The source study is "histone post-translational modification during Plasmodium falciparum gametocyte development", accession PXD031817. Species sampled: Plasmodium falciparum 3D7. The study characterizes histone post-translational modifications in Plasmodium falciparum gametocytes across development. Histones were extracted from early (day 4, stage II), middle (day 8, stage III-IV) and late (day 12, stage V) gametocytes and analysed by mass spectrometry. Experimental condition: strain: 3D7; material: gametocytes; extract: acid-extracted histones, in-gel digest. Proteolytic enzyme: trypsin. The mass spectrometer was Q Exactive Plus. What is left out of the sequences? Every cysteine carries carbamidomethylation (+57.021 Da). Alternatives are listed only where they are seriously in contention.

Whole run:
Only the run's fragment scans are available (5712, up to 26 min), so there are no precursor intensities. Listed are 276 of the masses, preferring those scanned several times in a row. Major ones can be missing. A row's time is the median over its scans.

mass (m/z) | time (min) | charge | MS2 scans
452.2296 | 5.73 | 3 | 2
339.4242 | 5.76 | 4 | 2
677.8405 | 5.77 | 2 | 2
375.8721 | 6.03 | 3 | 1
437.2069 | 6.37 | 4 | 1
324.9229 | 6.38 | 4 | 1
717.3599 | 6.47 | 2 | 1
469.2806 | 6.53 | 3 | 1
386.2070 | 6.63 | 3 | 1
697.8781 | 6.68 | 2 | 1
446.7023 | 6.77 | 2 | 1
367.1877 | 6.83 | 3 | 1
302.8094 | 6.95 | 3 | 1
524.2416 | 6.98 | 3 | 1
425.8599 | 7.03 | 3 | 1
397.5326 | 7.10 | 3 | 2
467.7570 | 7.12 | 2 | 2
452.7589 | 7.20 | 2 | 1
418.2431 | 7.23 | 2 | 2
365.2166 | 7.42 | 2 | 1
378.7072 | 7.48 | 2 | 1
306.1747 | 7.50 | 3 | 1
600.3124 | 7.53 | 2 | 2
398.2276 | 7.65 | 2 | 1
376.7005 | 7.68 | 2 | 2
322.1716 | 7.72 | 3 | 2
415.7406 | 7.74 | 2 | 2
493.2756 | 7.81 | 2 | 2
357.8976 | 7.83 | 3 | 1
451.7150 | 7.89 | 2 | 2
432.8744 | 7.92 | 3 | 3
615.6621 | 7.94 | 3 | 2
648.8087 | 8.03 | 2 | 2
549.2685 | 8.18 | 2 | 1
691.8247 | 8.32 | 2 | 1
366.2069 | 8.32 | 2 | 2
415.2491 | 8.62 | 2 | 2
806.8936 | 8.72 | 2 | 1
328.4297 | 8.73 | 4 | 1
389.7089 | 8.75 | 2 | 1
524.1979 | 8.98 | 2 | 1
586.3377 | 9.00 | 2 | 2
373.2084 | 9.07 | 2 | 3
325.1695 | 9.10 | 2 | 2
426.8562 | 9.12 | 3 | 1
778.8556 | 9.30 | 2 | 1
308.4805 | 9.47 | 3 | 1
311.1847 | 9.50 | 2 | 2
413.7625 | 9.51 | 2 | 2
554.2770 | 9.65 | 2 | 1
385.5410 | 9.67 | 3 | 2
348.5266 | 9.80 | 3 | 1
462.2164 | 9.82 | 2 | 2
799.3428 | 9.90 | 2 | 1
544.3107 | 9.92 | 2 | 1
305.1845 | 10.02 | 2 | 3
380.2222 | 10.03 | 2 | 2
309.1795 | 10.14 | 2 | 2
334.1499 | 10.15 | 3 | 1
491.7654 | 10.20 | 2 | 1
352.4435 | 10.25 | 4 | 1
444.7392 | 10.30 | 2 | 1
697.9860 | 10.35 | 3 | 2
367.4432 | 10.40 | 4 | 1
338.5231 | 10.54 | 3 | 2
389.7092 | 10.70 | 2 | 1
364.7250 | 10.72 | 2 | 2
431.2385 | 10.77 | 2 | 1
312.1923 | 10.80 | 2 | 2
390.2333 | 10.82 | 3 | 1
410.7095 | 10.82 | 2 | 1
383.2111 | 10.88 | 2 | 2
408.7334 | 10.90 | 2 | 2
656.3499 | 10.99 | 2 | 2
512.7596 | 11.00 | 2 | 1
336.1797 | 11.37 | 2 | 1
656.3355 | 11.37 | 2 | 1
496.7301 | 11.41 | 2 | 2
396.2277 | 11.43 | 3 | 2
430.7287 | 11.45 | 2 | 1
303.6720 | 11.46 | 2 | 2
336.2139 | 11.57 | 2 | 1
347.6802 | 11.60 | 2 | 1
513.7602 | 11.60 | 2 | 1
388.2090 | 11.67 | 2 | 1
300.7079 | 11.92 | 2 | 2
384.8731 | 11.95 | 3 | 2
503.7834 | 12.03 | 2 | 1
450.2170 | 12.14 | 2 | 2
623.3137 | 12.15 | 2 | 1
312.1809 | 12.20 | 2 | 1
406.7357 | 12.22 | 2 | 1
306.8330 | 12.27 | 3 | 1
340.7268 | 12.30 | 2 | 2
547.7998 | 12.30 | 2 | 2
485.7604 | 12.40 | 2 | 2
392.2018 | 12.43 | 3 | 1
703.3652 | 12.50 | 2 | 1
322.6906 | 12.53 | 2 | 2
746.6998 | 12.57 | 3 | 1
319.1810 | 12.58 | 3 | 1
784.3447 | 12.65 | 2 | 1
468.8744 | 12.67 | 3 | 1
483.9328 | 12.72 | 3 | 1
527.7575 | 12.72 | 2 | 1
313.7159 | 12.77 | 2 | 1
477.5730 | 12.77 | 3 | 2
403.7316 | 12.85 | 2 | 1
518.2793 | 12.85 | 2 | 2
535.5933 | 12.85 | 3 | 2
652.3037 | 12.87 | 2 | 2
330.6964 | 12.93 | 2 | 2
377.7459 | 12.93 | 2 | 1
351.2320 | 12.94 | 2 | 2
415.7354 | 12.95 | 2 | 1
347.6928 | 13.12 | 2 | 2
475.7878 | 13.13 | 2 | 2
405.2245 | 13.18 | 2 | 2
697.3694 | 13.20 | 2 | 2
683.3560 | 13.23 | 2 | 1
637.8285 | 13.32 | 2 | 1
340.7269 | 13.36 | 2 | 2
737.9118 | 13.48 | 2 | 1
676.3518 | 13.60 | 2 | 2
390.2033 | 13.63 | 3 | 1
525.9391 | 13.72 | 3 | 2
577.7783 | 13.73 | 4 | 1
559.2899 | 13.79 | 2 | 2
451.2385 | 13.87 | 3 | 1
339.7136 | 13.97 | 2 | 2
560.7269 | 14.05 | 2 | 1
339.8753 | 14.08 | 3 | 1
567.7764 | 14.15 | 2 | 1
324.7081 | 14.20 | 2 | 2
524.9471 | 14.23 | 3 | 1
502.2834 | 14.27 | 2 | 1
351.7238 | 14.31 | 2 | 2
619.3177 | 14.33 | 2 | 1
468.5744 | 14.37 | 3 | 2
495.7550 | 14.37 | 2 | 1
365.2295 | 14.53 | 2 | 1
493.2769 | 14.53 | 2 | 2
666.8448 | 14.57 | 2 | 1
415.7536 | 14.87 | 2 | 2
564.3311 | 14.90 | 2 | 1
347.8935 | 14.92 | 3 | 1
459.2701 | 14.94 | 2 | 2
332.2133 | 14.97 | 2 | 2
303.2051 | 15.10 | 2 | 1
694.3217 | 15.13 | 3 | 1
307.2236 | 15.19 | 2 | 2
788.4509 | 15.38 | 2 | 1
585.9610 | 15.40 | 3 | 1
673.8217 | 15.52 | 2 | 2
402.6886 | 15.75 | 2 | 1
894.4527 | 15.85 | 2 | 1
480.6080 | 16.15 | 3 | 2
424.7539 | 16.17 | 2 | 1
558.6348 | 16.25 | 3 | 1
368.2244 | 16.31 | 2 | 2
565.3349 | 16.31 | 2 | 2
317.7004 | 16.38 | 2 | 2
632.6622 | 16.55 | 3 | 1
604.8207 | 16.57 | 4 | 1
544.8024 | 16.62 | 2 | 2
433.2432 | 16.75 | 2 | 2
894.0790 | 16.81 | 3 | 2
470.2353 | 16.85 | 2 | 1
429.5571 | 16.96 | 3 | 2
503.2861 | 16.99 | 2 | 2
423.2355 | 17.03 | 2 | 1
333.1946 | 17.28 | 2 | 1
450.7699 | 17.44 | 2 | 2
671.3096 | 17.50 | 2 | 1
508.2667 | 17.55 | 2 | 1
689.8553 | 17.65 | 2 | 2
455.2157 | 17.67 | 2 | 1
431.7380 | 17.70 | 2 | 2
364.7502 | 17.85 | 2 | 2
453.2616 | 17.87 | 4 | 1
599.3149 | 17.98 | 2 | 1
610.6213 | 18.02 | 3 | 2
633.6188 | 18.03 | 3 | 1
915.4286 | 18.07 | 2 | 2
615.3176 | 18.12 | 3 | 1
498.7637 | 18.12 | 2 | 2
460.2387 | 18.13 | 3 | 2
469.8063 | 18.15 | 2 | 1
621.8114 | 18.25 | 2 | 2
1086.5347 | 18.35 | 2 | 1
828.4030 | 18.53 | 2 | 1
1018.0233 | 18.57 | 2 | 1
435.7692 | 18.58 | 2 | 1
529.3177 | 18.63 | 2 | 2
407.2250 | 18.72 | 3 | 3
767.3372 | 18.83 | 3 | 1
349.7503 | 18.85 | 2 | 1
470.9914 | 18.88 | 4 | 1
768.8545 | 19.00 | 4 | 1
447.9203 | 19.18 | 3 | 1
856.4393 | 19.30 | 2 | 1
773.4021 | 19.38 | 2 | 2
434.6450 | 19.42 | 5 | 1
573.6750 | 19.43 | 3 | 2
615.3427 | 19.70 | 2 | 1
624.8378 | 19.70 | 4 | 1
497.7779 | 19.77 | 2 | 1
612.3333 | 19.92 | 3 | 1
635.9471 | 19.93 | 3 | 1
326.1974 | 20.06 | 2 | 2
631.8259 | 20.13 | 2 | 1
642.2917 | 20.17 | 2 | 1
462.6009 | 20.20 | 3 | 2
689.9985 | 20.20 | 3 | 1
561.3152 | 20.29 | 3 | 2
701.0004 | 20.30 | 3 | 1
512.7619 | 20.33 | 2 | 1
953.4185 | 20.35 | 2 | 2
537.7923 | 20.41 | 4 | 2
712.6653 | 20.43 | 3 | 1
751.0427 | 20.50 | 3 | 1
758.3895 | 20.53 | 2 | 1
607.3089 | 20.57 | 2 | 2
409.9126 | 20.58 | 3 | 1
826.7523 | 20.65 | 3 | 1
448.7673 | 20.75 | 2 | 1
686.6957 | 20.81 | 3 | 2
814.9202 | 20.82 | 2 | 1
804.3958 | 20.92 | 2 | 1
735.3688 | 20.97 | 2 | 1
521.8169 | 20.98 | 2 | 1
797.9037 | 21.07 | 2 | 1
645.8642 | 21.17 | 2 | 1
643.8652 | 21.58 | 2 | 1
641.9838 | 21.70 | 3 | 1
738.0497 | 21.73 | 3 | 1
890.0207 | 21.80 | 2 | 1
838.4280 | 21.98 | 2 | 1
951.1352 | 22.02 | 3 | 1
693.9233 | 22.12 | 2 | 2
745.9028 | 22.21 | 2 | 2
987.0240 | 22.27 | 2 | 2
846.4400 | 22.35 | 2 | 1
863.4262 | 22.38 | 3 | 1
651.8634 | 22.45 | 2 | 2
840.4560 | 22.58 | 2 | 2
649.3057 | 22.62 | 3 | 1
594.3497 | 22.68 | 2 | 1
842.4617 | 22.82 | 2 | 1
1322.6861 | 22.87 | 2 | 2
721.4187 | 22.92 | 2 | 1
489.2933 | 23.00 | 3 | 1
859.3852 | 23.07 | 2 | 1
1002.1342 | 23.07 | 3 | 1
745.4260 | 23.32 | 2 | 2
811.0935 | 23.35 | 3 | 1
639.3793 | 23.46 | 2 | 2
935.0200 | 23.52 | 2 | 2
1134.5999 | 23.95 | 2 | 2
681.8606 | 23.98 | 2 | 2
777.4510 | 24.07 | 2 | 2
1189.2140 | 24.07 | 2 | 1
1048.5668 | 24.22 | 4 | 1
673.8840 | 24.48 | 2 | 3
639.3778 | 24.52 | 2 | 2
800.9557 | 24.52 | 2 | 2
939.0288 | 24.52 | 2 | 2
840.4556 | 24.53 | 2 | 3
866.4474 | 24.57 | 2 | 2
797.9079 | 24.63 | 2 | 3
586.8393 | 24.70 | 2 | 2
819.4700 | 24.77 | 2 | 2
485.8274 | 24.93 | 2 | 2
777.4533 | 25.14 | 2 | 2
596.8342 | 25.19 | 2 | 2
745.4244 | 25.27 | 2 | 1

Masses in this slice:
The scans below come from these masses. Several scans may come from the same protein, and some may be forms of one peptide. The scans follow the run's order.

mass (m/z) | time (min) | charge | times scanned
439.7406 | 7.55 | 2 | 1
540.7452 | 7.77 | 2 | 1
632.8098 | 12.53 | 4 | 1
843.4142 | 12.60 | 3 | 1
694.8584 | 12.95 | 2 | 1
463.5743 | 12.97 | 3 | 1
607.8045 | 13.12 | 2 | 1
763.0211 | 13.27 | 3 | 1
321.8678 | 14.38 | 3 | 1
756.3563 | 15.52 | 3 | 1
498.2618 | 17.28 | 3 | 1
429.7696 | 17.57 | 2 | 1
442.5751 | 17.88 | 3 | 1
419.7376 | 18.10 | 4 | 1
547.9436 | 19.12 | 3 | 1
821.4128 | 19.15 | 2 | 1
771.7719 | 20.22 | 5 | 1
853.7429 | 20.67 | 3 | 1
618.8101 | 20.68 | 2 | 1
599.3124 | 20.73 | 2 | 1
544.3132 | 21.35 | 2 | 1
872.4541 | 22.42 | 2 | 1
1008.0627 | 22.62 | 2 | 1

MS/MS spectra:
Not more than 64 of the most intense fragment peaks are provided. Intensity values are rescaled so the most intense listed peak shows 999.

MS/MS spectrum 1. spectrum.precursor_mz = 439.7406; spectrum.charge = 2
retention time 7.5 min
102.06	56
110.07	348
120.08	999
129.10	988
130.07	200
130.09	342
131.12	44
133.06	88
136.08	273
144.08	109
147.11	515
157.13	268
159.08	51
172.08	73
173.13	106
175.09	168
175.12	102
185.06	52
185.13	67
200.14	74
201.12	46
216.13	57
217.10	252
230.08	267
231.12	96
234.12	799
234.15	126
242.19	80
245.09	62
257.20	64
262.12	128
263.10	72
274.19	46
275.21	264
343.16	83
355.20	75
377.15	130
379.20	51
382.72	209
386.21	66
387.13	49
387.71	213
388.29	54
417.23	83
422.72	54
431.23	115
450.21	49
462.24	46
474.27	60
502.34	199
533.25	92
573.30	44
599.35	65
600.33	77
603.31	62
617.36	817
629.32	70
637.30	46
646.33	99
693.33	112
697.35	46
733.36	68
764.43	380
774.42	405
Fragment ions: 147.11 y1 +K; 275.21 y2 +K; 388.29 y3 +I; 502.34 y4 +N; 617.36 y5 +D; 764.43 y6 +F; 382.72 y6(2+); 262.12 b2 +NF; 377.15 b3 +D; 129.10 y1-H2O; 130.09 y1-NH3; 257.20 y2-H2O; 599.35 y5-H2O; 600.33 y5-NH3; 245.09 b2-NH3; 234.12 a2; 431.23 prec-NH3(2+); 230.08 internal-DN; 242.19 internal-IK; 263.10 internal-FD; 343.16 internal-DNI; 120.08 imm(F)
Peptide call: NFDNIKK (confidence 95%)

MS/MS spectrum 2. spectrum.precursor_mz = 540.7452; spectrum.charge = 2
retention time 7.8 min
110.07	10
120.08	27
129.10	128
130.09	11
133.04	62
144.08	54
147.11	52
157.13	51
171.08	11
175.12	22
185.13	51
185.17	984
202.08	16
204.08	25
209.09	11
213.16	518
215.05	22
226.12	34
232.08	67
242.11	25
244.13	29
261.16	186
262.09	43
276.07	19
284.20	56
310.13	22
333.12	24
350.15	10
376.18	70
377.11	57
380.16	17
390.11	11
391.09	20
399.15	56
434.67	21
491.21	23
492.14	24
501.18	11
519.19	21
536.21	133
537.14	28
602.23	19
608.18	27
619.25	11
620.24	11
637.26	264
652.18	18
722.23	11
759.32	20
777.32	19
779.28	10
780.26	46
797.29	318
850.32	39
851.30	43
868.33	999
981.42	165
Fragment ions: 147.11 y1 +K; 261.16 y2 +N; 376.18 y3 +D; 536.21 y4 +C; 637.26 y5 +T; 797.29 y6 +C; 399.15 y6(2+); 868.33 y7 +A; 434.67 y7(2+); 981.42 y8 +L; 491.21 y8(2+); 213.16 b2 +VL; 284.20 b3 +A; 129.10 y1-H2O; 130.09 y1-NH3; 244.13 y2-NH3; 519.19 y4-NH3; 619.25 y5-H2O; 620.24 y5-NH3; 310.13 y5-H2O(2+); 779.28 y6-H2O; 780.26 y6-NH3; 850.32 y7-H2O; 851.30 y7-NH3; 185.17 a2; 157.13 internal-LA-CO; 185.13 internal-LA; 204.08 internal-AC-CO; 232.08 internal-AC; 262.09 internal-CT; 276.07 internal-CD; 333.12 internal-ACT; 377.11 internal-TCD; 390.11 internal-CDN; 537.14 internal-CTCD; 133.04 imm(C(cam))
Peptide call: VLACTCDNK (confidence 99%)

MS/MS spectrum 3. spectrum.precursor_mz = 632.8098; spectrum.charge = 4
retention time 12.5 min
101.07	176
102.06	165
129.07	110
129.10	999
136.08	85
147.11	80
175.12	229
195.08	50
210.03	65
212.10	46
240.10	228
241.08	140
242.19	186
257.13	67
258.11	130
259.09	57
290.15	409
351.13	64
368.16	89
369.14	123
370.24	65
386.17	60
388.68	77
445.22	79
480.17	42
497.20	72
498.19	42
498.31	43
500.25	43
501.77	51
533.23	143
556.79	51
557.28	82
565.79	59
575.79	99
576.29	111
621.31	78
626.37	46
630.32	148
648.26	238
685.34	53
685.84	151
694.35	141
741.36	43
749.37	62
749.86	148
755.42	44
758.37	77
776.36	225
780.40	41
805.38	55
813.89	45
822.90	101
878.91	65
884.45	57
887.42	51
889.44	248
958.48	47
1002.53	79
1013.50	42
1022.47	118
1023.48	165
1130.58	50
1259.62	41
Fragment ions: 175.12 y1 +R; 290.15 y2 +D; 533.23 y4 +QD; 648.26 y5 +D; 776.36 y6 +K; 388.68 y6(2+); 889.44 y7 +L; 445.22 y7(2+); 1002.53 y8 +I; 501.77 y8(2+); 1130.58 y9 +Q; 565.79 y9(2+); 1259.62 y10 +E; 630.32 y10(2+); 694.35 y11(2+) +Q; 758.37 y12(2+) +Q; 822.90 y13(2+) +E; 887.42 y14(2+) +E; 242.19 b2 +IK; 370.24 b3 +Q; 498.31 b4 +Q; 626.37 b5 +Q; 884.45 b7 +EE; 1013.50 b8 +E; 556.79 y9-H2O(2+); 557.28 y9-NH3(2+); 621.31 y10-H2O(2+); 685.34 y11-H2O(2+); 685.84 y11-NH3(2+); 749.37 y12-H2O(2+); 749.86 y12-NH3(2+); 813.89 y13-H2O(2+); 878.91 y14-NH3(2+); 240.10 internal-QE-H2O; 241.08 internal-EE-H2O; 257.13 internal-QQ; 258.11 internal-QE; 259.09 internal-EE; 368.16 internal-QQE-H2O; 386.17 internal-QQE; 101.07 imm(Q); 102.06 imm(E)
Peptide call: IKQQQEEEQQEQILKDQDDR (confidence 99%)

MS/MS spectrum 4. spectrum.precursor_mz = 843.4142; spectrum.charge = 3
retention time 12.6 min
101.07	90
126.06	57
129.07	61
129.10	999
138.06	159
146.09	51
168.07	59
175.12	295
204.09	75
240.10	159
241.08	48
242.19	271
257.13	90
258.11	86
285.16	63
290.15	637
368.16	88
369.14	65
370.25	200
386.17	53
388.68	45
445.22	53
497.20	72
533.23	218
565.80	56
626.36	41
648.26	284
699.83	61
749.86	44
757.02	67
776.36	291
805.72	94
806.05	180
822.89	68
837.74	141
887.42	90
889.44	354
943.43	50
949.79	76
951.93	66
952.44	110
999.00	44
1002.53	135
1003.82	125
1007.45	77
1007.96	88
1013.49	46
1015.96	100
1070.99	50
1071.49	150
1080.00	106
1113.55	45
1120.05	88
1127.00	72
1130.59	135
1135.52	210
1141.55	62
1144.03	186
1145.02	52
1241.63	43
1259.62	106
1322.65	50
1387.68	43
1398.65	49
Same neutral mass as scan 3, at another charge and at about the same time. Shared peaks include scan 3's y7, y7(2+), y8, y9, y9(2+), y10, y13(2+) and y14(2+).
Fragment ions: 175.12 y1 +R; 290.15 y2 +D; 533.23 y4 +QD; 648.26 y5 +D; 776.36 y6 +K; 388.68 y6(2+); 889.44 y7 +L; 445.22 y7(2+); 1002.53 y8 +I; 1130.59 y9 +Q; 565.80 y9(2+); 1259.62 y10 +E; 1387.68 y11 +Q; 822.89 y13(2+) +EQ; 887.42 y14(2+) +E; 951.93 y15(2+) +E; 1015.96 y16(2+) +Q; 1080.00 y17(2+) +Q; 1144.03 y18(2+) +Q; 805.72 y19(3+) +K; 242.19 b2 +IK; 370.25 b3 +Q; 626.36 b5 +QQ; 1013.49 b8 +EEE; 1141.55 b9 +Q; 1398.65 b11 +QE; 699.83 b11(2+); 1120.05 b18(2+); 1113.55 y9-NH3; 1241.63 y10-H2O; 749.86 y12-NH3(2+); 943.43 y15-NH3(2+); 1007.45 y16-NH3(2+); 1070.99 y17-H2O(2+); 1071.49 y17-NH3(2+); 1135.52 y18-NH3(2+); 837.74 prec-NH3(3+); 240.10 internal-QE-H2O; 257.13 internal-QQ; 258.11 internal-QE; 368.16 internal-QQE-H2O; 386.17 internal-QQE; 101.07 imm(Q); 806.05 y19(3+)+i
Peptide call: IKQQQEEEQQEQILKDQDDR (confidence 99%)

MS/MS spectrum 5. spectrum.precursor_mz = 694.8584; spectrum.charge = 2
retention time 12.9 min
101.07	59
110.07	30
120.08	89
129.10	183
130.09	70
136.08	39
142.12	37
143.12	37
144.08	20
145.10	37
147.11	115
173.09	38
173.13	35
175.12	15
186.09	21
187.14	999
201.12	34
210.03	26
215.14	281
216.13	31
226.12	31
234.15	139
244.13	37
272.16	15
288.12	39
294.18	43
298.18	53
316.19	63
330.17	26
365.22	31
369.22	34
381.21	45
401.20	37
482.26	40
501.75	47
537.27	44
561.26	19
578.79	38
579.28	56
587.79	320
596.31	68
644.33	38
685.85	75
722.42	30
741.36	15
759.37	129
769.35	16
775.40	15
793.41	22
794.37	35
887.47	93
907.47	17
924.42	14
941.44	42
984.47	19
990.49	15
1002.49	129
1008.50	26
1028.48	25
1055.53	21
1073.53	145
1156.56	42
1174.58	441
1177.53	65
Fragment ions: 147.11 y1 +K; 234.15 y2 +S; 381.21 y3 +F; 482.26 y4 +T; 596.31 y5 +N; 759.37 y6 +Y; 887.47 y7 +K; 1002.49 y8 +D; 501.75 y8(2+); 1073.53 y9 +A; 537.27 y9(2+); 1174.58 y10 +T; 587.79 y10(2+); 644.33 y11(2+) +I; 215.14 b2 +TI; 316.19 b3 +T; 793.41 b7; 1008.50 b9 +NT; 129.10 y1-H2O; 130.09 y1-NH3; 216.13 y2-H2O; 579.28 y5-NH3; 741.36 y6-H2O; 984.47 y8-H2O; 1055.53 y9-H2O; 1156.56 y10-H2O; 578.79 y10-H2O(2+); 298.18 b3-H2O; 369.22 b4-H2O; 775.40 b7-H2O; 990.49 b9-H2O; 187.14 a2; 685.85 prec-H2O(2+); 145.10 internal-TA-CO; 173.09 internal-TA; 244.13 internal-DK; 288.12 internal-TAD; 401.20 internal-ITAD; 120.08 imm(F); 136.08 imm(Y)
Peptide call: TITADKYNTFSK (confidence 99%)

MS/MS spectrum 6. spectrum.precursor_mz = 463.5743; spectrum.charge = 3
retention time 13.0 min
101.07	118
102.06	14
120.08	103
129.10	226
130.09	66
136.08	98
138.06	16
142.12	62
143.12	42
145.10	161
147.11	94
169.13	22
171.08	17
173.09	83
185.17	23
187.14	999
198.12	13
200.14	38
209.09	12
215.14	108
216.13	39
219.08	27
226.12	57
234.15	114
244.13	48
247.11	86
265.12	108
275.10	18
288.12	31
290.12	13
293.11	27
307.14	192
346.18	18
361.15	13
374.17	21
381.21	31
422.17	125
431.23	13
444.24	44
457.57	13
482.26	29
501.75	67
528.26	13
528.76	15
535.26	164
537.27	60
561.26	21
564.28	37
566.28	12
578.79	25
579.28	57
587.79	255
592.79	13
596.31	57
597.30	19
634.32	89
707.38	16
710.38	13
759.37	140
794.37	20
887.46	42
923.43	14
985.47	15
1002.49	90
Same neutral mass as scan 5, in a different charge state and at about the same time. Shared peaks include scan 5's y4, y5, y6, y7, y8, y8(2+), y9(2+) and y10(2+).
Fragment ions: 147.11 y1 +K; 234.15 y2 +S; 381.21 y3 +F; 482.26 y4 +T; 596.31 y5 +N; 759.37 y6 +Y; 887.46 y7 +K; 444.24 y7(2+); 1002.49 y8 +D; 501.75 y8(2+); 537.27 y9(2+) +A; 587.79 y10(2+) +T; 215.14 b2 +TI; 129.10 y1-H2O; 130.09 y1-NH3; 216.13 y2-H2O; 579.28 y5-NH3; 985.47 y8-NH3; 528.26 y9-H2O(2+); 578.79 y10-H2O(2+); 187.14 a2; 457.57 prec-H2O(3+); 145.10 internal-TA-CO; 173.09 internal-TA; 244.13 internal-DK; 288.12 internal-TAD; 120.08 imm(F); 136.08 imm(Y); 528.76 y9-H2O(2+)+i
Peptide call: TITADKYNTFSK (confidence 99%)

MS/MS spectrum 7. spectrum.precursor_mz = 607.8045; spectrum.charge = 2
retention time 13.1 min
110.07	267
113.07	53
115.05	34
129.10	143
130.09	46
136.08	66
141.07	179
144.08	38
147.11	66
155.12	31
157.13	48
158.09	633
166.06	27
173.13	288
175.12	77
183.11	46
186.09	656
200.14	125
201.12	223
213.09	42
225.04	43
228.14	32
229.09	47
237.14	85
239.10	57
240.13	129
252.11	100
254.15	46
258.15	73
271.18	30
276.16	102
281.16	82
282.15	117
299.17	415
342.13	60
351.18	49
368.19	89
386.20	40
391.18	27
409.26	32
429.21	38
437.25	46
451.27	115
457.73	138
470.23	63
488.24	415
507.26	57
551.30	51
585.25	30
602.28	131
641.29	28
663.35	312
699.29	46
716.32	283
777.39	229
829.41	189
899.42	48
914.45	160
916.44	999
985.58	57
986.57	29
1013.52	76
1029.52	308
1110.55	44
Fragment ions: 147.11 y1 +K; 276.16 y2 +E; 391.18 y3 +D; 488.24 y4 +P; 602.28 y5 +N; 716.32 y6 +N; 829.41 y7 +I; 916.44 y8 +S; 1029.52 y9 +I; 186.09 b2 +NA; 299.17 b3 +I; 386.20 b4 +S; 129.10 y1-H2O; 130.09 y1-NH3; 258.15 y2-H2O; 470.23 y4-H2O; 585.25 y5-NH3; 699.29 y6-NH3; 899.42 y8-NH3; 281.16 b3-H2O; 282.15 b3-NH3; 368.19 b4-H2O; 158.09 a2; 271.18 a3; 200.14 internal-IN-CO; 213.09 internal-PD; 228.14 internal-IN; 229.09 internal-NN; 342.13 internal-PDE; 429.21 internal-SINN
Peptide call: NAISINNPDEK (confidence 99%)
Probably mixed in: SIVHNPDIYR (2+, m/z 607.32): 175.12 y1; 201.12 b2; 437.25 b4; 451.27 y3; 551.30 b5; 663.35 y5; 777.39 y6; 914.45 y7; 1013.52 y8

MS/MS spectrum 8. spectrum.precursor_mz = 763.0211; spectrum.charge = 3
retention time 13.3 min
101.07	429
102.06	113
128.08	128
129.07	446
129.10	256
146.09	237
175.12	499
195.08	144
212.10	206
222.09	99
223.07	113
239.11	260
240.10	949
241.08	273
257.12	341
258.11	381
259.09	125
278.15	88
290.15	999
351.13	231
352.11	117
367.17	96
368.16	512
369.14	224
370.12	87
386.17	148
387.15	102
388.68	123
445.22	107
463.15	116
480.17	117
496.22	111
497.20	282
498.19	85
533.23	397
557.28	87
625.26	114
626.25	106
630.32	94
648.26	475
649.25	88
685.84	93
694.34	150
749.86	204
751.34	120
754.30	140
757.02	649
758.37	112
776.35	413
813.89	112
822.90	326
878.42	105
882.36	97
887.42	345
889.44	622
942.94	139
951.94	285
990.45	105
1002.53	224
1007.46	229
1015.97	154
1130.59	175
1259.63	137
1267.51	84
Against scan 3, this peptide measures about 241.17 Da lighter. The peaks in common include that scan's y8, y9, y10, y10(2+), y11(2+), y12(2+), y13(2+) and y14(2+).
Fragment ions: 175.12 y1 +R; 290.15 y2 +D; 533.23 y4 +QD; 648.26 y5 +D; 776.35 y6 +K; 388.68 y6(2+); 889.44 y7 +L; 445.22 y7(2+); 1002.53 y8 +I; 1130.59 y9 +Q; 1259.63 y10 +E; 630.32 y10(2+); 694.34 y11(2+) +Q; 758.37 y12(2+) +Q; 822.90 y13(2+) +E; 887.42 y14(2+) +E; 951.94 y15(2+) +E; 1015.97 y16(2+) +Q; 257.12 b2 +QQ; 557.28 y9-NH3(2+); 685.84 y11-NH3(2+); 749.86 y12-NH3(2+); 813.89 y13-H2O(2+); 878.42 y14-H2O(2+); 942.94 y15-H2O(2+); 1007.46 y16-NH3(2+); 239.11 b2-H2O; 240.10 b2-NH3; 367.17 b3-H2O; 368.16 b3-NH3; 496.22 b4-H2O; 497.20 b4-NH3; 625.26 b5-H2O; 626.25 b5-NH3; 754.30 b6-H2O; 882.36 b7-H2O; 1267.51 b10-H2O; 990.45 b16-H2O(2+); 101.07 a1; 757.02 prec-H2O(3+); 241.08 internal-EE-H2O; 258.11 internal-QE; 259.09 internal-EE; 369.14 internal-QEE-H2O; 386.17 internal-QQE; 387.15 internal-QEE; 102.06 imm(E)
Peptide call: QQQEEEQQEQILKDQDDR (confidence 99%)

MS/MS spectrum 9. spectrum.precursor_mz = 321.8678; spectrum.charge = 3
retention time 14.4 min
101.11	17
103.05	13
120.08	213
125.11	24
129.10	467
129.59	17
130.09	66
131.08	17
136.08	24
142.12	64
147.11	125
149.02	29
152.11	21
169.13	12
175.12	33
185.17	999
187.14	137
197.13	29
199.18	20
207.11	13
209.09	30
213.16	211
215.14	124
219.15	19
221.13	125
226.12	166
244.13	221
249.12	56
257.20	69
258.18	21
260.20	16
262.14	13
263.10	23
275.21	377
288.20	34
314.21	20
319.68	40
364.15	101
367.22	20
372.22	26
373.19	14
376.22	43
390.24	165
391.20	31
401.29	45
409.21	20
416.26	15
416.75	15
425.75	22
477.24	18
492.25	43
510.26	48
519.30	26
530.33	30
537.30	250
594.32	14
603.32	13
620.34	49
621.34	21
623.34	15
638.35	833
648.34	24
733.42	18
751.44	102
Fragment ions: 147.11 y1 +K; 275.21 y2 +K; 390.24 y3 +D; 537.30 y4 +F; 638.35 y5 +T; 319.68 y5(2+); 751.44 y6 +I; 376.22 y6(2+); 425.75 y7(2+) +V; 213.16 b2 +IV; 129.10 y1-H2O; 130.09 y1-NH3; 257.20 y2-H2O; 258.18 y2-NH3; 129.59 y2-NH3(2+); 372.22 y3-H2O; 519.30 y4-H2O; 620.34 y5-H2O; 733.42 y6-H2O; 367.22 y6-H2O(2+); 416.75 y7-H2O(2+); 185.17 a2; 187.14 internal-IT-CO; 197.13 internal-IT-H2O; 215.14 internal-IT; 221.13 internal-TF-CO; 244.13 internal-DK; 249.12 internal-TF; 263.10 internal-FD; 314.21 internal-VIT; 364.15 internal-TFD; 391.20 internal-FDK; 477.24 internal-ITFD; 492.25 internal-TFDK; 101.11 imm(K); 120.08 imm(F)
Peptide call: IVITFDKK (confidence 99%)

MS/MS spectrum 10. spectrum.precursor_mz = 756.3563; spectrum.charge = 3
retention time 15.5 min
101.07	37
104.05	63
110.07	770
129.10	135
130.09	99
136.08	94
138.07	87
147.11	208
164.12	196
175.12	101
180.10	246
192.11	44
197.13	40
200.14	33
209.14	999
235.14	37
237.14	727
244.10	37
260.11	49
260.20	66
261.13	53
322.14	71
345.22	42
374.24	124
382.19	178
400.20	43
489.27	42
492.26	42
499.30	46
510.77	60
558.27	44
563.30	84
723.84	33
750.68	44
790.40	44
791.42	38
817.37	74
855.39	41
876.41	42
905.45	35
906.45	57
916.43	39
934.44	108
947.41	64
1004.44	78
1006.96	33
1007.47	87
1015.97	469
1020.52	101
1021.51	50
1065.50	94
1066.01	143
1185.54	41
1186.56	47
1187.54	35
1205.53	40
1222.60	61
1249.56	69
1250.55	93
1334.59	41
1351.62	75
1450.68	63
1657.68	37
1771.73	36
Fragment ions: 147.11 y1 +K; 260.20 y2 +I; 374.24 y3 +N; 489.27 y4 +D; 1020.52 y8; 510.77 y8(2+); 1222.60 y10 +SD; 1351.62 y11 +E; 1450.68 y12 +V; 855.39 y14(2+) +MQ; 934.44 y16(2+) +GT; 1015.97 y17(2+) +Y; 1065.50 y18(2+) +V; 237.14 b2 +HV; 400.20 b3 +Y; 558.27 b5 +GT; 817.37 b7 +MQ; 916.43 b8 +V; 947.41 b16(2+); 1004.44 b17(2+) +N; 129.10 y1-H2O; 130.09 y1-NH3; 1334.59 y11-NH3; 1006.96 y17-H2O(2+); 1007.47 y17-NH3(2+); 382.19 b3-H2O; 209.14 a2; 750.68 prec-NH3(3+); 260.11 internal-MQ; 322.14 internal-YGT; 101.07 imm(Q); 104.05 imm(M); 110.07 imm(H); 136.08 imm(Y); 1066.01 y18(2+)+i
Peptide call: HVYGTMQVESDNRNFDNIK (confidence 99%)

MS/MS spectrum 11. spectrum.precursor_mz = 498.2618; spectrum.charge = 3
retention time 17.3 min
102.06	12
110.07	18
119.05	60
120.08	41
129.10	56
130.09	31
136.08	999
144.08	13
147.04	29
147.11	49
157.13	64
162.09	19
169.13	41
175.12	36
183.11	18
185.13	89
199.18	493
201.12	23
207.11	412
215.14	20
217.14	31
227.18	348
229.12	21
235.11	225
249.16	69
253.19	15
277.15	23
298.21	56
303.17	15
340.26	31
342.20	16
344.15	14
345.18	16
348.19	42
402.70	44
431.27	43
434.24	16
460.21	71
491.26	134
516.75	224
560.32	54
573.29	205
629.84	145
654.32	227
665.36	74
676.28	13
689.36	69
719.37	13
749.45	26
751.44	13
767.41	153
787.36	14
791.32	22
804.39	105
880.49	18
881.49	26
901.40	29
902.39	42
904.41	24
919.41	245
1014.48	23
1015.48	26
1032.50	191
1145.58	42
Fragment ions: 147.11 y1 +K; 431.27 y3 +RQ; 560.32 y4 +E; 689.36 y5 +E; 345.18 y5(2+); 804.39 y6 +D; 402.70 y6(2+); 919.41 y7 +D; 460.21 y7(2+); 1032.50 y8 +L; 516.75 y8(2+); 1145.58 y9 +L; 573.29 y9(2+); 629.84 y10(2+) +L; 665.36 y11(2+) +A; 235.11 b2 +YA; 348.19 b3 +L; 129.10 y1-H2O; 130.09 y1-NH3; 787.36 y6-NH3; 901.40 y7-H2O; 902.39 y7-NH3; 1014.48 y8-H2O; 1015.48 y8-NH3; 207.11 a2; 157.13 internal-AL-CO; 185.13 internal-AL; 199.18 internal-LL-CO; 201.12 internal-LD-CO; 227.18 internal-LL; 229.12 internal-LD; 298.21 internal-ALL; 340.26 internal-LLL; 342.20 internal-LLD; 344.15 internal-LDD; 102.06 imm(E); 136.08 imm(Y)
Peptide call: YALLLDDEERQK (confidence 99%)

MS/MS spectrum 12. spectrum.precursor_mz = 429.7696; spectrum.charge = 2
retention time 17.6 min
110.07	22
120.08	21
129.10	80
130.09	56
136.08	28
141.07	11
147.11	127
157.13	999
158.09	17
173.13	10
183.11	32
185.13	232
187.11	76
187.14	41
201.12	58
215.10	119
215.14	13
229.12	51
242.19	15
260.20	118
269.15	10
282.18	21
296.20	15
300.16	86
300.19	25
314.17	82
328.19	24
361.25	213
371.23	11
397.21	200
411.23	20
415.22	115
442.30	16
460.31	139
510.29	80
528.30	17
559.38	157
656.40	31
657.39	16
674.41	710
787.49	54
Fragment ions: 147.11 y1 +K; 260.20 y2 +I; 361.25 y3 +T; 460.31 y4 +V; 559.38 y5 +V; 674.41 y6 +D; 787.49 y7 +L; 185.13 b2 +AL; 300.16 b3 +D; 129.10 y1-H2O; 130.09 y1-NH3; 242.19 y2-H2O; 442.30 y4-H2O; 656.40 y6-H2O; 157.13 a2; 173.13 internal-VT-CO; 183.11 internal-VT-H2O; 187.11 internal-DV-CO; 187.14 internal-TI-CO; 201.12 internal-VT; 215.10 internal-DV; 215.14 internal-TI; 229.12 internal-LD; 282.18 internal-VVT-H2O; 300.19 internal-VVT; 314.17 internal-DVV; 328.19 internal-LDV; 415.22 internal-DVVT
Peptide call: ALDVVTIK (confidence 99%)

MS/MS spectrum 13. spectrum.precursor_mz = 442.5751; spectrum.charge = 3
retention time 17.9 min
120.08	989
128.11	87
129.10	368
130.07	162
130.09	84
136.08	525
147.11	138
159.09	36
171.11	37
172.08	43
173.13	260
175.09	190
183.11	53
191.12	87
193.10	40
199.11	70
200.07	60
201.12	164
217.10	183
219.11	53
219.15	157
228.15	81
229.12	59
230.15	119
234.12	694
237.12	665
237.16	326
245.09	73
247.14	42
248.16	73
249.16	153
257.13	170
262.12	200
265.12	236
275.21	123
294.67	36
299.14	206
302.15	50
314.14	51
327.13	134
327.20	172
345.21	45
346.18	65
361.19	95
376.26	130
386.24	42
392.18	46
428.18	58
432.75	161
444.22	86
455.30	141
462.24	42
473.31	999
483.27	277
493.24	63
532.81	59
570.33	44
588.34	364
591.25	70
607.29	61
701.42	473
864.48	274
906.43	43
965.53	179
Fragment ions: 147.11 y1 +K; 275.21 y2 +K; 376.26 y3 +T; 473.31 y4 +P; 237.16 y4(2+); 588.34 y5 +D; 294.67 y5(2+); 701.42 y6 +I; 864.48 y7 +Y; 432.75 y7(2+); 965.53 y8 +T; 483.27 y8(2+); 532.81 y9(2+) +V; 262.12 b2 +NF; 361.19 b3 +V; 462.24 b4 +T; 129.10 y1-H2O; 130.09 y1-NH3; 455.30 y4-H2O; 228.15 y4-H2O(2+); 570.33 y5-H2O; 245.09 b2-NH3; 444.22 b4-H2O; 607.29 b5-H2O; 234.12 a2; 171.11 internal-PT-CO; 173.13 internal-VT-CO; 183.11 internal-VT-H2O; 199.11 internal-PT; 201.12 internal-VT; 219.15 internal-FV-CO; 229.12 internal-ID; 230.15 internal-TK; 237.12 internal-TY-CO; 247.14 internal-FV; 265.12 internal-TY; 314.14 internal-DPT; 327.20 internal-PTK; 392.18 internal-YID; 120.08 imm(F); 136.08 imm(Y)
Peptide call: NFVTYIDPTKK (confidence 99%)

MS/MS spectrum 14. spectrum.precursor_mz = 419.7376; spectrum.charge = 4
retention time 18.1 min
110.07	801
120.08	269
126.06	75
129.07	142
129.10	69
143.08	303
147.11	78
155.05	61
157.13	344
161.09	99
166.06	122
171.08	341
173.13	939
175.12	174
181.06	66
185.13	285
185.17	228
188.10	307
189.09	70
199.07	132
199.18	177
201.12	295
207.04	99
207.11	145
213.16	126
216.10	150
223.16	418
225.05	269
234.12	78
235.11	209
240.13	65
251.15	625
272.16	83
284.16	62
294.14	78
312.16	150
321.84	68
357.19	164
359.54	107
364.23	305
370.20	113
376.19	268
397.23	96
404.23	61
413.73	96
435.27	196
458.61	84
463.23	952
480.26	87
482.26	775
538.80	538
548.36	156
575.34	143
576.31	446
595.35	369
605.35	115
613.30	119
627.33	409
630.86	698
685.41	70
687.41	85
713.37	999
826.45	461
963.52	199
Fragment ions: 175.12 y1 +R; 376.19 y3 +SN; 463.23 y4 +S; 576.31 y5 +I; 713.37 y6 +H; 357.19 y6(2+); 826.45 y7 +I; 413.73 y7(2+); 963.52 y8 +H; 482.26 y8(2+); 321.84 y8(3+); 538.80 y9(2+) +I; 359.54 y9(3+); 595.35 y10(2+) +L; 397.23 y10(3+); 630.86 y11(2+) +A; 687.41 y12(2+) +L; 458.61 y12(3+); 216.10 b2 +NT; 199.07 b2-NH3; 188.10 a2; 157.13 internal-LA-CO; 161.09 internal-TS-CO; 171.08 internal-TS-H2O; 173.13 internal-SL-CO; 185.13 internal-LA; 189.09 internal-TS; 201.12 internal-SL; 223.16 internal-IH-CO; 251.15 internal-IH; 272.16 internal-SLA; 364.23 internal-LIH; 435.27 internal-ALIH; 110.07 imm(H)
Peptide call: NTSLALIHIHISSNR (confidence 99%)

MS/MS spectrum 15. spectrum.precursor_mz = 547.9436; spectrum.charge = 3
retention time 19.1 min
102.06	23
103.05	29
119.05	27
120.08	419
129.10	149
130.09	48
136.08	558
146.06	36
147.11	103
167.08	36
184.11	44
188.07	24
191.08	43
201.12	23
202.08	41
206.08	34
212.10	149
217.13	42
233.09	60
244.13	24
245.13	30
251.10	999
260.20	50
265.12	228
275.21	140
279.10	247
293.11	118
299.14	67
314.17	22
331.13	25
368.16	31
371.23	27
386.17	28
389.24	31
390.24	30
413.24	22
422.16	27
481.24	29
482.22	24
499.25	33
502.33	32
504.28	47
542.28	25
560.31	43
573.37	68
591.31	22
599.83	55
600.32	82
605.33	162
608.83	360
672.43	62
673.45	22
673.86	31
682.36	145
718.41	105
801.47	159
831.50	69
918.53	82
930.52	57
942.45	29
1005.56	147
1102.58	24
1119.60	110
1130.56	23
Fragment ions: 147.11 y1 +K; 275.21 y2 +K; 390.24 y3 +D; 504.28 y4 +N; 605.33 y5 +T; 718.41 y6 +I; 831.50 y7 +L; 918.53 y8 +S; 1005.56 y9 +S; 1119.60 y10 +N; 560.31 y10(2+); 608.83 y11(2+) +P; 682.36 y12(2+) +F; 279.10 b2 +DY; 129.10 y1-H2O; 130.09 y1-NH3; 244.13 y4-NH3(2+); 1102.58 y10-NH3; 599.83 y11-H2O(2+); 600.32 y11-NH3(2+); 673.86 y12-NH3(2+); 251.10 a2; 184.11 internal-PN-CO; 201.12 internal-SL; 202.08 internal-NS; 212.10 internal-PN; 217.13 internal-FP-CO; 245.13 internal-FP; 299.14 internal-PNS; 331.13 internal-TND; 386.17 internal-PNSS; 499.25 internal-PNSSL; 120.08 imm(F); 136.08 imm(Y)
Peptide call: DYFPNSSLITNDKK (confidence 99%)
Probably mixed in: YEEVALEIK (2+, m/z 547.29): 260.20 y2; 293.11 b2; 389.24 y3; 422.16 b3; 502.33 y4; 573.37 y5; 672.43 y6; 801.47 y7; 930.52 y8

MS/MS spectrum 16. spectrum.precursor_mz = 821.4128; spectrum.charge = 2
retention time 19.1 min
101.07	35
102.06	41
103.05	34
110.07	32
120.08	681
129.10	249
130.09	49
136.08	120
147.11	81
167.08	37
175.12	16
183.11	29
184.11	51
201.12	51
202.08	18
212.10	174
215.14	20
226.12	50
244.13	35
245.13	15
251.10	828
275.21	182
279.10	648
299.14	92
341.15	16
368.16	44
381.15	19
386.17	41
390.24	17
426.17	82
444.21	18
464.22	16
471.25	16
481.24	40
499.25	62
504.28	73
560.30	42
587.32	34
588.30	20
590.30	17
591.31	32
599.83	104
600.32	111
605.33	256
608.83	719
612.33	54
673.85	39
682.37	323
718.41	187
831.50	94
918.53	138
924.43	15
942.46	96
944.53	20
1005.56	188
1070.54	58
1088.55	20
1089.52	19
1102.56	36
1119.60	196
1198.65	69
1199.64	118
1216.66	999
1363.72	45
Same neutral mass as scan 15, at another charge and at about the same time. The peaks in common include that scan's y6, y7, y8, y9, y10, y10(2+), y11(2+) and y12(2+).
Fragment ions: 147.11 y1 +K; 275.21 y2 +K; 390.24 y3 +D; 504.28 y4 +N; 605.33 y5 +T; 718.41 y6 +I; 831.50 y7 +L; 918.53 y8 +S; 1005.56 y9 +S; 1119.60 y10 +N; 560.30 y10(2+); 1216.66 y11 +P; 608.83 y11(2+); 1363.72 y12 +F; 682.37 y12(2+); 279.10 b2 +DY; 426.17 b3 +F; 129.10 y1-H2O; 130.09 y1-NH3; 587.32 y5-H2O; 588.30 y5-NH3; 1198.65 y11-H2O; 1199.64 y11-NH3; 599.83 y11-H2O(2+); 600.32 y11-NH3(2+); 673.85 y12-NH3(2+); 251.10 a2; 183.11 internal-SL-H2O; 184.11 internal-PN-CO; 201.12 internal-SL; 202.08 internal-NS; 212.10 internal-PN; 215.14 internal-IT; 244.13 internal-DK; 245.13 internal-FP; 299.14 internal-PNS; 386.17 internal-PNSS; 444.21 internal-ITND; 499.25 internal-PNSSL; 612.33 internal-PNSSLI; 120.08 imm(F); 136.08 imm(Y)
Peptide call: DYFPNSSLITNDKK (confidence 99%)

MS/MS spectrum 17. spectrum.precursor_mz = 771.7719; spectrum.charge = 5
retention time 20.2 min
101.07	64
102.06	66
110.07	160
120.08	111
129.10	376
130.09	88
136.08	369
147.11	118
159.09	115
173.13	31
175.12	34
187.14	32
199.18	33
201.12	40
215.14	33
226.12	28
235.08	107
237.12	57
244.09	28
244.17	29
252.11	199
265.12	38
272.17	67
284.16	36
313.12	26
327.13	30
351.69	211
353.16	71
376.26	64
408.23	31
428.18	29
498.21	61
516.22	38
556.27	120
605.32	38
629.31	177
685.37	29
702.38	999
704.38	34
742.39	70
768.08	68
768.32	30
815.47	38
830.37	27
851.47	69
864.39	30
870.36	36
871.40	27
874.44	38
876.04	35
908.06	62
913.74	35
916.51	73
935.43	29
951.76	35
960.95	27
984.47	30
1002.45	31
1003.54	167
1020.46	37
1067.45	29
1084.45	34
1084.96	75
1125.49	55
Fragment ions: 147.11 y1 +K; 376.26 y3 +TK; 605.32 y5 +ND; 702.38 y6 +P; 351.69 y6(2+); 815.47 y7 +L; 408.23 y7(2+); 916.51 y8 +T; 1003.54 y9 +S; 252.11 b2 +NH; 353.16 b3 +T; 516.22 b4 +Y; 629.31 b5 +I; 742.39 b6 +L; 1020.46 b8 +YD; 1084.45 b17(2+); 876.04 b21(3+); 913.74 b22(3+) +L; 129.10 y1-H2O; 130.09 y1-NH3; 235.08 b2-NH3; 498.21 b4-H2O; 173.13 internal-SL-CO; 187.14 internal-TL-CO; 201.12 internal-SL; 215.14 internal-TL; 237.12 internal-TY-CO; 244.09 internal-NE; 265.12 internal-TY; 327.13 internal-PND; 428.18 internal-PNDT; 556.27 internal-PNDTK; 102.06 imm(E); 110.07 imm(H); 136.08 imm(Y); 1084.96 b17(2+)+i
Peptide call: NHTYILYDSNEHICDYEKNESLISTLPNDTKK (confidence 99%)

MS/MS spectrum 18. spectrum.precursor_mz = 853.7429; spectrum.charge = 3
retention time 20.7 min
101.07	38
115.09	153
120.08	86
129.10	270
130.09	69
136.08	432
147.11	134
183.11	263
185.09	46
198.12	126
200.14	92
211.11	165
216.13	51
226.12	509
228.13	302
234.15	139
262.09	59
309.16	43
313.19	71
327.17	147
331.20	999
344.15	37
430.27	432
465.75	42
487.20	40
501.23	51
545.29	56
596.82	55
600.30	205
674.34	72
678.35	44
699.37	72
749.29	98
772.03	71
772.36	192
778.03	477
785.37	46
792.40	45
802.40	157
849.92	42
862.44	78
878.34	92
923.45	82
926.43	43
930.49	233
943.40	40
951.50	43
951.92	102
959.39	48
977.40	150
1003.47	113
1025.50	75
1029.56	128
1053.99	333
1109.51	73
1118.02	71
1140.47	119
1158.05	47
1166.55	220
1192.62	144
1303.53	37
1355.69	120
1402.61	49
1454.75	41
Fragment ions: 147.11 y1 +K; 234.15 y2 +S; 331.20 y3 +P; 430.27 y4 +V; 545.29 y5 +D; 674.34 y6 +E; 802.40 y7 +Q; 930.49 y8 +K; 465.75 y8(2+); 1029.56 y9 +V; 1192.62 y10 +Y; 596.82 y10(2+); 1355.69 y11 +Y; 678.35 y11(2+); 1454.75 y12 +V; 792.40 y13(2+) +E; 849.92 y14(2+) +D; 923.45 y15(2+) +F; 1003.47 y16(2+) +C; 1053.99 y17(2+) +T; 1118.02 y18(2+) +Q; 1166.55 y19(2+) +P; 778.03 y19(3+); 228.13 b2 +LN; 129.10 y1-H2O; 130.09 y1-NH3; 216.13 y2-H2O; 313.19 y3-H2O; 785.37 y7-NH3; 1109.51 y18-NH3(2+); 211.11 b2-NH3; 959.39 b8-NH3; 200.14 a2; 185.09 internal-PS; 198.12 internal-PQ-CO; 226.12 internal-PQ; 262.09 internal-TC; 309.16 internal-PQT-H2O; 327.17 internal-PQT; 344.15 internal-DEV; 487.20 internal-PQTC; 501.23 internal-KQED; 749.29 internal-PQTCFD; 101.07 imm(Q); 120.08 imm(F); 136.08 imm(Y)
Peptide call: LNPQTCFDEVYYVKQEDVPSK (confidence 99%)

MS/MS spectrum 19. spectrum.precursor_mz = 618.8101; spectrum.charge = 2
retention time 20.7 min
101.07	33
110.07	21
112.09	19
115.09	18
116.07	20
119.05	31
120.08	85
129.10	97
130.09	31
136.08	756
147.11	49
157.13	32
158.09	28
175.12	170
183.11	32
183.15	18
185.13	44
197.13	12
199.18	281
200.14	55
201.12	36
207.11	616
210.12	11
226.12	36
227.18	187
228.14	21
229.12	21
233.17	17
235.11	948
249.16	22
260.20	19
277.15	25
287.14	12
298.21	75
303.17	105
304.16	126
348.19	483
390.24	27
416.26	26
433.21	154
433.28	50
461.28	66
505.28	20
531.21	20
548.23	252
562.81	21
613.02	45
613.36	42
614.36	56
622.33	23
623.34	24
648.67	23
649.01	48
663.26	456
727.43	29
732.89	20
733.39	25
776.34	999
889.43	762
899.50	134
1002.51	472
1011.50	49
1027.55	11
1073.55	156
Against scan 11, this peptide measures about 256.16 Da lighter. The peaks in common include that scan's b2 and b3. Shifted by that mass: that scan's y3 to 175.12 (y1 here), y4 to 304.16 (y2 here), y5 to 433.21 (y3 here), y6 to 548.23 (y4 here), y7 to 663.26 (y5 here).
Fragment ions: 175.12 y1 +R; 304.16 y2 +E; 433.21 y3 +E; 548.23 y4 +D; 663.26 y5 +D; 776.34 y6 +L; 889.43 y7 +L; 1002.51 y8 +L; 1073.55 y9 +A; 235.11 b2 +YA; 348.19 b3 +L; 461.28 b4 +L; 158.09 y1-NH3; 287.14 y2-NH3; 531.21 y4-NH3; 207.11 a2; 433.28 a4; 157.13 internal-AL-CO; 185.13 internal-AL; 199.18 internal-LL-CO; 201.12 internal-LD-CO; 227.18 internal-LL; 229.12 internal-LD; 298.21 internal-ALL; 112.09 imm(R-NH3); 136.08 imm(Y)
Peptide call: YALLLDDEER (confidence 99%)

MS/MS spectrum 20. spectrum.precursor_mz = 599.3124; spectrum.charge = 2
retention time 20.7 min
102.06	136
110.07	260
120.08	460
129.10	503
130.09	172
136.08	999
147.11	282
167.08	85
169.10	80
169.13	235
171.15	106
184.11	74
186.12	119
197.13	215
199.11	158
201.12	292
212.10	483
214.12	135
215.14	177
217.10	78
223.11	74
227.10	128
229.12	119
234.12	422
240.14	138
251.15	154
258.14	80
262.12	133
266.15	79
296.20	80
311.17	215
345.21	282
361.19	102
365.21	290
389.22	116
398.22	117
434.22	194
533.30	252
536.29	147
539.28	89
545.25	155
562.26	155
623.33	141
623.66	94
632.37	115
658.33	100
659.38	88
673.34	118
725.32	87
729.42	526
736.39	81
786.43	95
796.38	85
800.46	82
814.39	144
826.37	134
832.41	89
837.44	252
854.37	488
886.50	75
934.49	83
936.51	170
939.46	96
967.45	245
Against scan 13, the neutral mass is about 128.09 Da lighter. Shared peaks include scan 13's b2, b3 and y1. Shifted by that mass: scan 13's y4 to 345.21 (y3 here), y7 to 736.39 (y6 here), y8 to 837.44 (y7 here).
Fragment ions: 147.11 y1 +K; 345.21 y3 +PT; 736.39 y6 +YID; 837.44 y7 +T; 936.51 y8 +V; 262.12 b2 +NF; 361.19 b3 +V; 129.10 y1-H2O; 130.09 y1-NH3; 234.12 a2; 120.08 imm(F); 136.08 imm(Y)
Peptide call: NFVTYIDPTK (confidence 99%)

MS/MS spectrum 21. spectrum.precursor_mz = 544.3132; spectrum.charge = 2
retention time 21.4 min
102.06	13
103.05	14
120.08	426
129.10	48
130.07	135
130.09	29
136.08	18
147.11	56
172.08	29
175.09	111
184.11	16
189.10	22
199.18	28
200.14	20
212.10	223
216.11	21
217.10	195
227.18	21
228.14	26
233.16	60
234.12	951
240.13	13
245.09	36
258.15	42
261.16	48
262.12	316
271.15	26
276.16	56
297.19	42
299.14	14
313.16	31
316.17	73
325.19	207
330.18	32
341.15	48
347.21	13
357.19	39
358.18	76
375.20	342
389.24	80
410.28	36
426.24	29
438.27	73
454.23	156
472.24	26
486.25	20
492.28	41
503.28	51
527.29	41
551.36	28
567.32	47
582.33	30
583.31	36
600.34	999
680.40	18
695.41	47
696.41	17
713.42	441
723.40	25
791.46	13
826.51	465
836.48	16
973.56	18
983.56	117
Fragment ions: 147.11 y1 +K; 276.16 y2 +E; 389.24 y3 +I; 503.28 y4 +N; 600.34 y5 +P; 713.42 y6 +L; 826.51 y7 +L; 262.12 b2 +NF; 375.20 b3 +L; 129.10 y1-H2O; 130.09 y1-NH3; 258.15 y2-H2O; 486.25 y4-NH3; 582.33 y5-H2O; 583.31 y5-NH3; 695.41 y6-H2O; 245.09 b2-NH3; 357.19 b3-H2O; 358.18 b3-NH3; 234.12 a2; 347.21 a3; 184.11 internal-PN-CO; 199.18 internal-LL-CO; 200.14 internal-NI-CO; 212.10 internal-PN; 227.18 internal-LL; 228.14 internal-NI; 233.16 internal-FL-CO; 261.16 internal-FL; 325.19 internal-LPN; 438.27 internal-LLPN; 454.23 internal-PNIE; 102.06 imm(E); 120.08 imm(F)
Peptide call: NFLLPNIEK (confidence 99%)

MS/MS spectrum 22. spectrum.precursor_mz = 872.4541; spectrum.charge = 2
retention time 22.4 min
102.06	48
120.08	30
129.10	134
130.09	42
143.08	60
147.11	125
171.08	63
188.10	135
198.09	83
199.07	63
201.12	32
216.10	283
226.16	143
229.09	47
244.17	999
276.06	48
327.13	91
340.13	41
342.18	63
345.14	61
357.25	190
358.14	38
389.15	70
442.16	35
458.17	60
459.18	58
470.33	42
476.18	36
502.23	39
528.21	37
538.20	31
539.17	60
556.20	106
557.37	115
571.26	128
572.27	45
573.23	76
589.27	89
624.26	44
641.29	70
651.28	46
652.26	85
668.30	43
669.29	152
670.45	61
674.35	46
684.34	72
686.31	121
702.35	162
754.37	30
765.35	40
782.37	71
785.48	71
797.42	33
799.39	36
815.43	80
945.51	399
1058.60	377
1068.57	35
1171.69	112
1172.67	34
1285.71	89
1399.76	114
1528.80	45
Fragment ions: 147.11 y1 +K; 244.17 y2 +P; 357.25 y3 +I; 470.33 y4 +L; 557.37 y5 +S; 670.45 y6 +I; 785.48 y7 +D; 945.51 y8 +C; 1058.60 y9 +I; 1171.69 y10 +L; 1285.71 y11 +N; 1399.76 y12 +N; 1528.80 y13 +E; 815.43 y14(2+) +T; 216.10 b2 +NT; 345.14 b3 +E; 459.18 b4 +N; 573.23 b5 +N; 686.31 b6 +L; 799.39 b7 +I; 129.10 y1-H2O; 130.09 y1-NH3; 226.16 y2-H2O; 198.09 b2-H2O; 199.07 b2-NH3; 327.13 b3-H2O; 442.16 b4-NH3; 556.20 b5-NH3; 668.30 b6-H2O; 669.29 b6-NH3; 782.37 b7-NH3; 188.10 a2; 201.12 internal-IS; 229.09 internal-NN; 276.06 internal-CD; 340.13 internal-ENN-H2O; 342.18 internal-NNL; 358.14 internal-ENN; 389.15 internal-ICD; 476.18 internal-CDIS; 502.23 internal-LICD; 102.06 imm(E)
Peptide call: NTENNLICDISLIPK (confidence 99%)

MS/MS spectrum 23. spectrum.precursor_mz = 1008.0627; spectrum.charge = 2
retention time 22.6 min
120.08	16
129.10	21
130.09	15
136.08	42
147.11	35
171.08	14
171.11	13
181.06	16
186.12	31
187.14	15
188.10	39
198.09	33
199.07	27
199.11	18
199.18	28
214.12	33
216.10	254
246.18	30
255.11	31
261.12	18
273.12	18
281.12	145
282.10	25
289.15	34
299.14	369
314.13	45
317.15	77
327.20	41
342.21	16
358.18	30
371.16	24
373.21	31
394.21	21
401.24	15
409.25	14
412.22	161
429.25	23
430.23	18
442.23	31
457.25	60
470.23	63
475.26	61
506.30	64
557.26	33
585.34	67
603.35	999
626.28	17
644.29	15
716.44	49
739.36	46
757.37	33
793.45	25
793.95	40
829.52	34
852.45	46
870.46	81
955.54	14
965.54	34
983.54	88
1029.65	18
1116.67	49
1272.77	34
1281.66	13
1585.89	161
Fragment ions: 147.11 y1 +K; 246.18 y2 +V; 409.25 y3 +Y; 506.30 y4 +P; 603.35 y5 +P; 716.44 y6 +I; 829.52 y7 +L; 1116.67 y10 +SSI; 1272.77 y12 +GV; 1585.89 y15 +PTD; 793.45 y15(2+); 216.10 b2 +NT; 317.15 b3 +T; 430.23 b4 +L; 129.10 y1-H2O; 130.09 y1-NH3; 198.09 b2-H2O; 199.07 b2-NH3; 299.14 b3-H2O; 412.22 b4-H2O; 1281.66 b13-H2O; 188.10 a2; 289.15 a3; 171.11 internal-PT-CO; 199.11 internal-PT; 261.12 internal-PY; 314.13 internal-PTD; 358.18 internal-PPY; 371.16 internal-PTDG; 401.24 internal-SSIL; 457.25 internal-PPYV; 470.23 internal-PTDGV; 557.26 internal-PTDGVS; 136.08 imm(Y); 793.95 y15(2+)+i
Peptide call: NTTLPTDGVSSILIPPYVK (confidence 99%)

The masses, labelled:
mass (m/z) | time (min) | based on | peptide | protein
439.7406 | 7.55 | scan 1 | NFDNIKK | PFS230 (or a close relative)
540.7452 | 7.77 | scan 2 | VLACTCDNK | PFS230
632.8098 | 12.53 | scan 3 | IKQQQEEEQQEQILKDQDDR | PFS230
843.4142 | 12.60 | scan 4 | IKQQQEEEQQEQILKDQDDR | PFS230
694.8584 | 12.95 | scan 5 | TITADKYNTFSK | PFS230
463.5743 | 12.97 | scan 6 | TITADKYNTFSK | PFS230
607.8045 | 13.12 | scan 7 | NAISINNPDEK | PFS230
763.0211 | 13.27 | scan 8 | QQQEEEQQEQILKDQDDR | PFS230
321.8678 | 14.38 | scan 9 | IVITFDKK | PFS230
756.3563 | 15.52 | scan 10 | HVYGTMQVESDNRNFDNIK | PFS230
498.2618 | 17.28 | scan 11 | YALLLDDEERQK | PFS230
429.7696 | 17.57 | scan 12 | ALDVVTIK | PFS230
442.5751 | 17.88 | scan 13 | NFVTYIDPTKK | PFS230
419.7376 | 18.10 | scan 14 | NTSLALIHIHISSNR | PFS230
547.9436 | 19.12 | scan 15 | DYFPNSSLITNDKK | PFS230
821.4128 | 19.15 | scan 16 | DYFPNSSLITNDKK | PFS230
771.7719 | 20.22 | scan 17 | NHTYILYDSNEHICDYEKNESLISTLPNDTKK | PFS230
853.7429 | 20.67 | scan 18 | LNPQTCFDEVYYVKQEDVPSK | PFS230
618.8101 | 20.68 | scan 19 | YALLLDDEER | PFS230
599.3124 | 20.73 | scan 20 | NFVTYIDPTK | PFS230
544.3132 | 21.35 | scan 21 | NFLLPNIEK | PFS230
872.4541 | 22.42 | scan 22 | NTENNLICDISLIPK | PFS230
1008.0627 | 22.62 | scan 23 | NTTLPTDGVSSILIPPYVK | PFS230

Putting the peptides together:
- Scans 1, 2, 3, 4, 5, 6, 7, 8, 9, 10, 11, 12, 13, 14, 15, 16, 17, 18, 19, 20, 21, 22 and 23: 20 peptides of Gametocyte surface protein P230 (PFS230, P68874). These scans cover residues 2362-2381, 2388-2408, 2410-2429, 2439-2470, 2482-2489, 2500-2532, 2611-2629, 2650-2664, 2699-2713, 2725-2757, 2766-2776 and 2799-2807 of its 3135 residues. 1 of the peptides could also come from a close relative.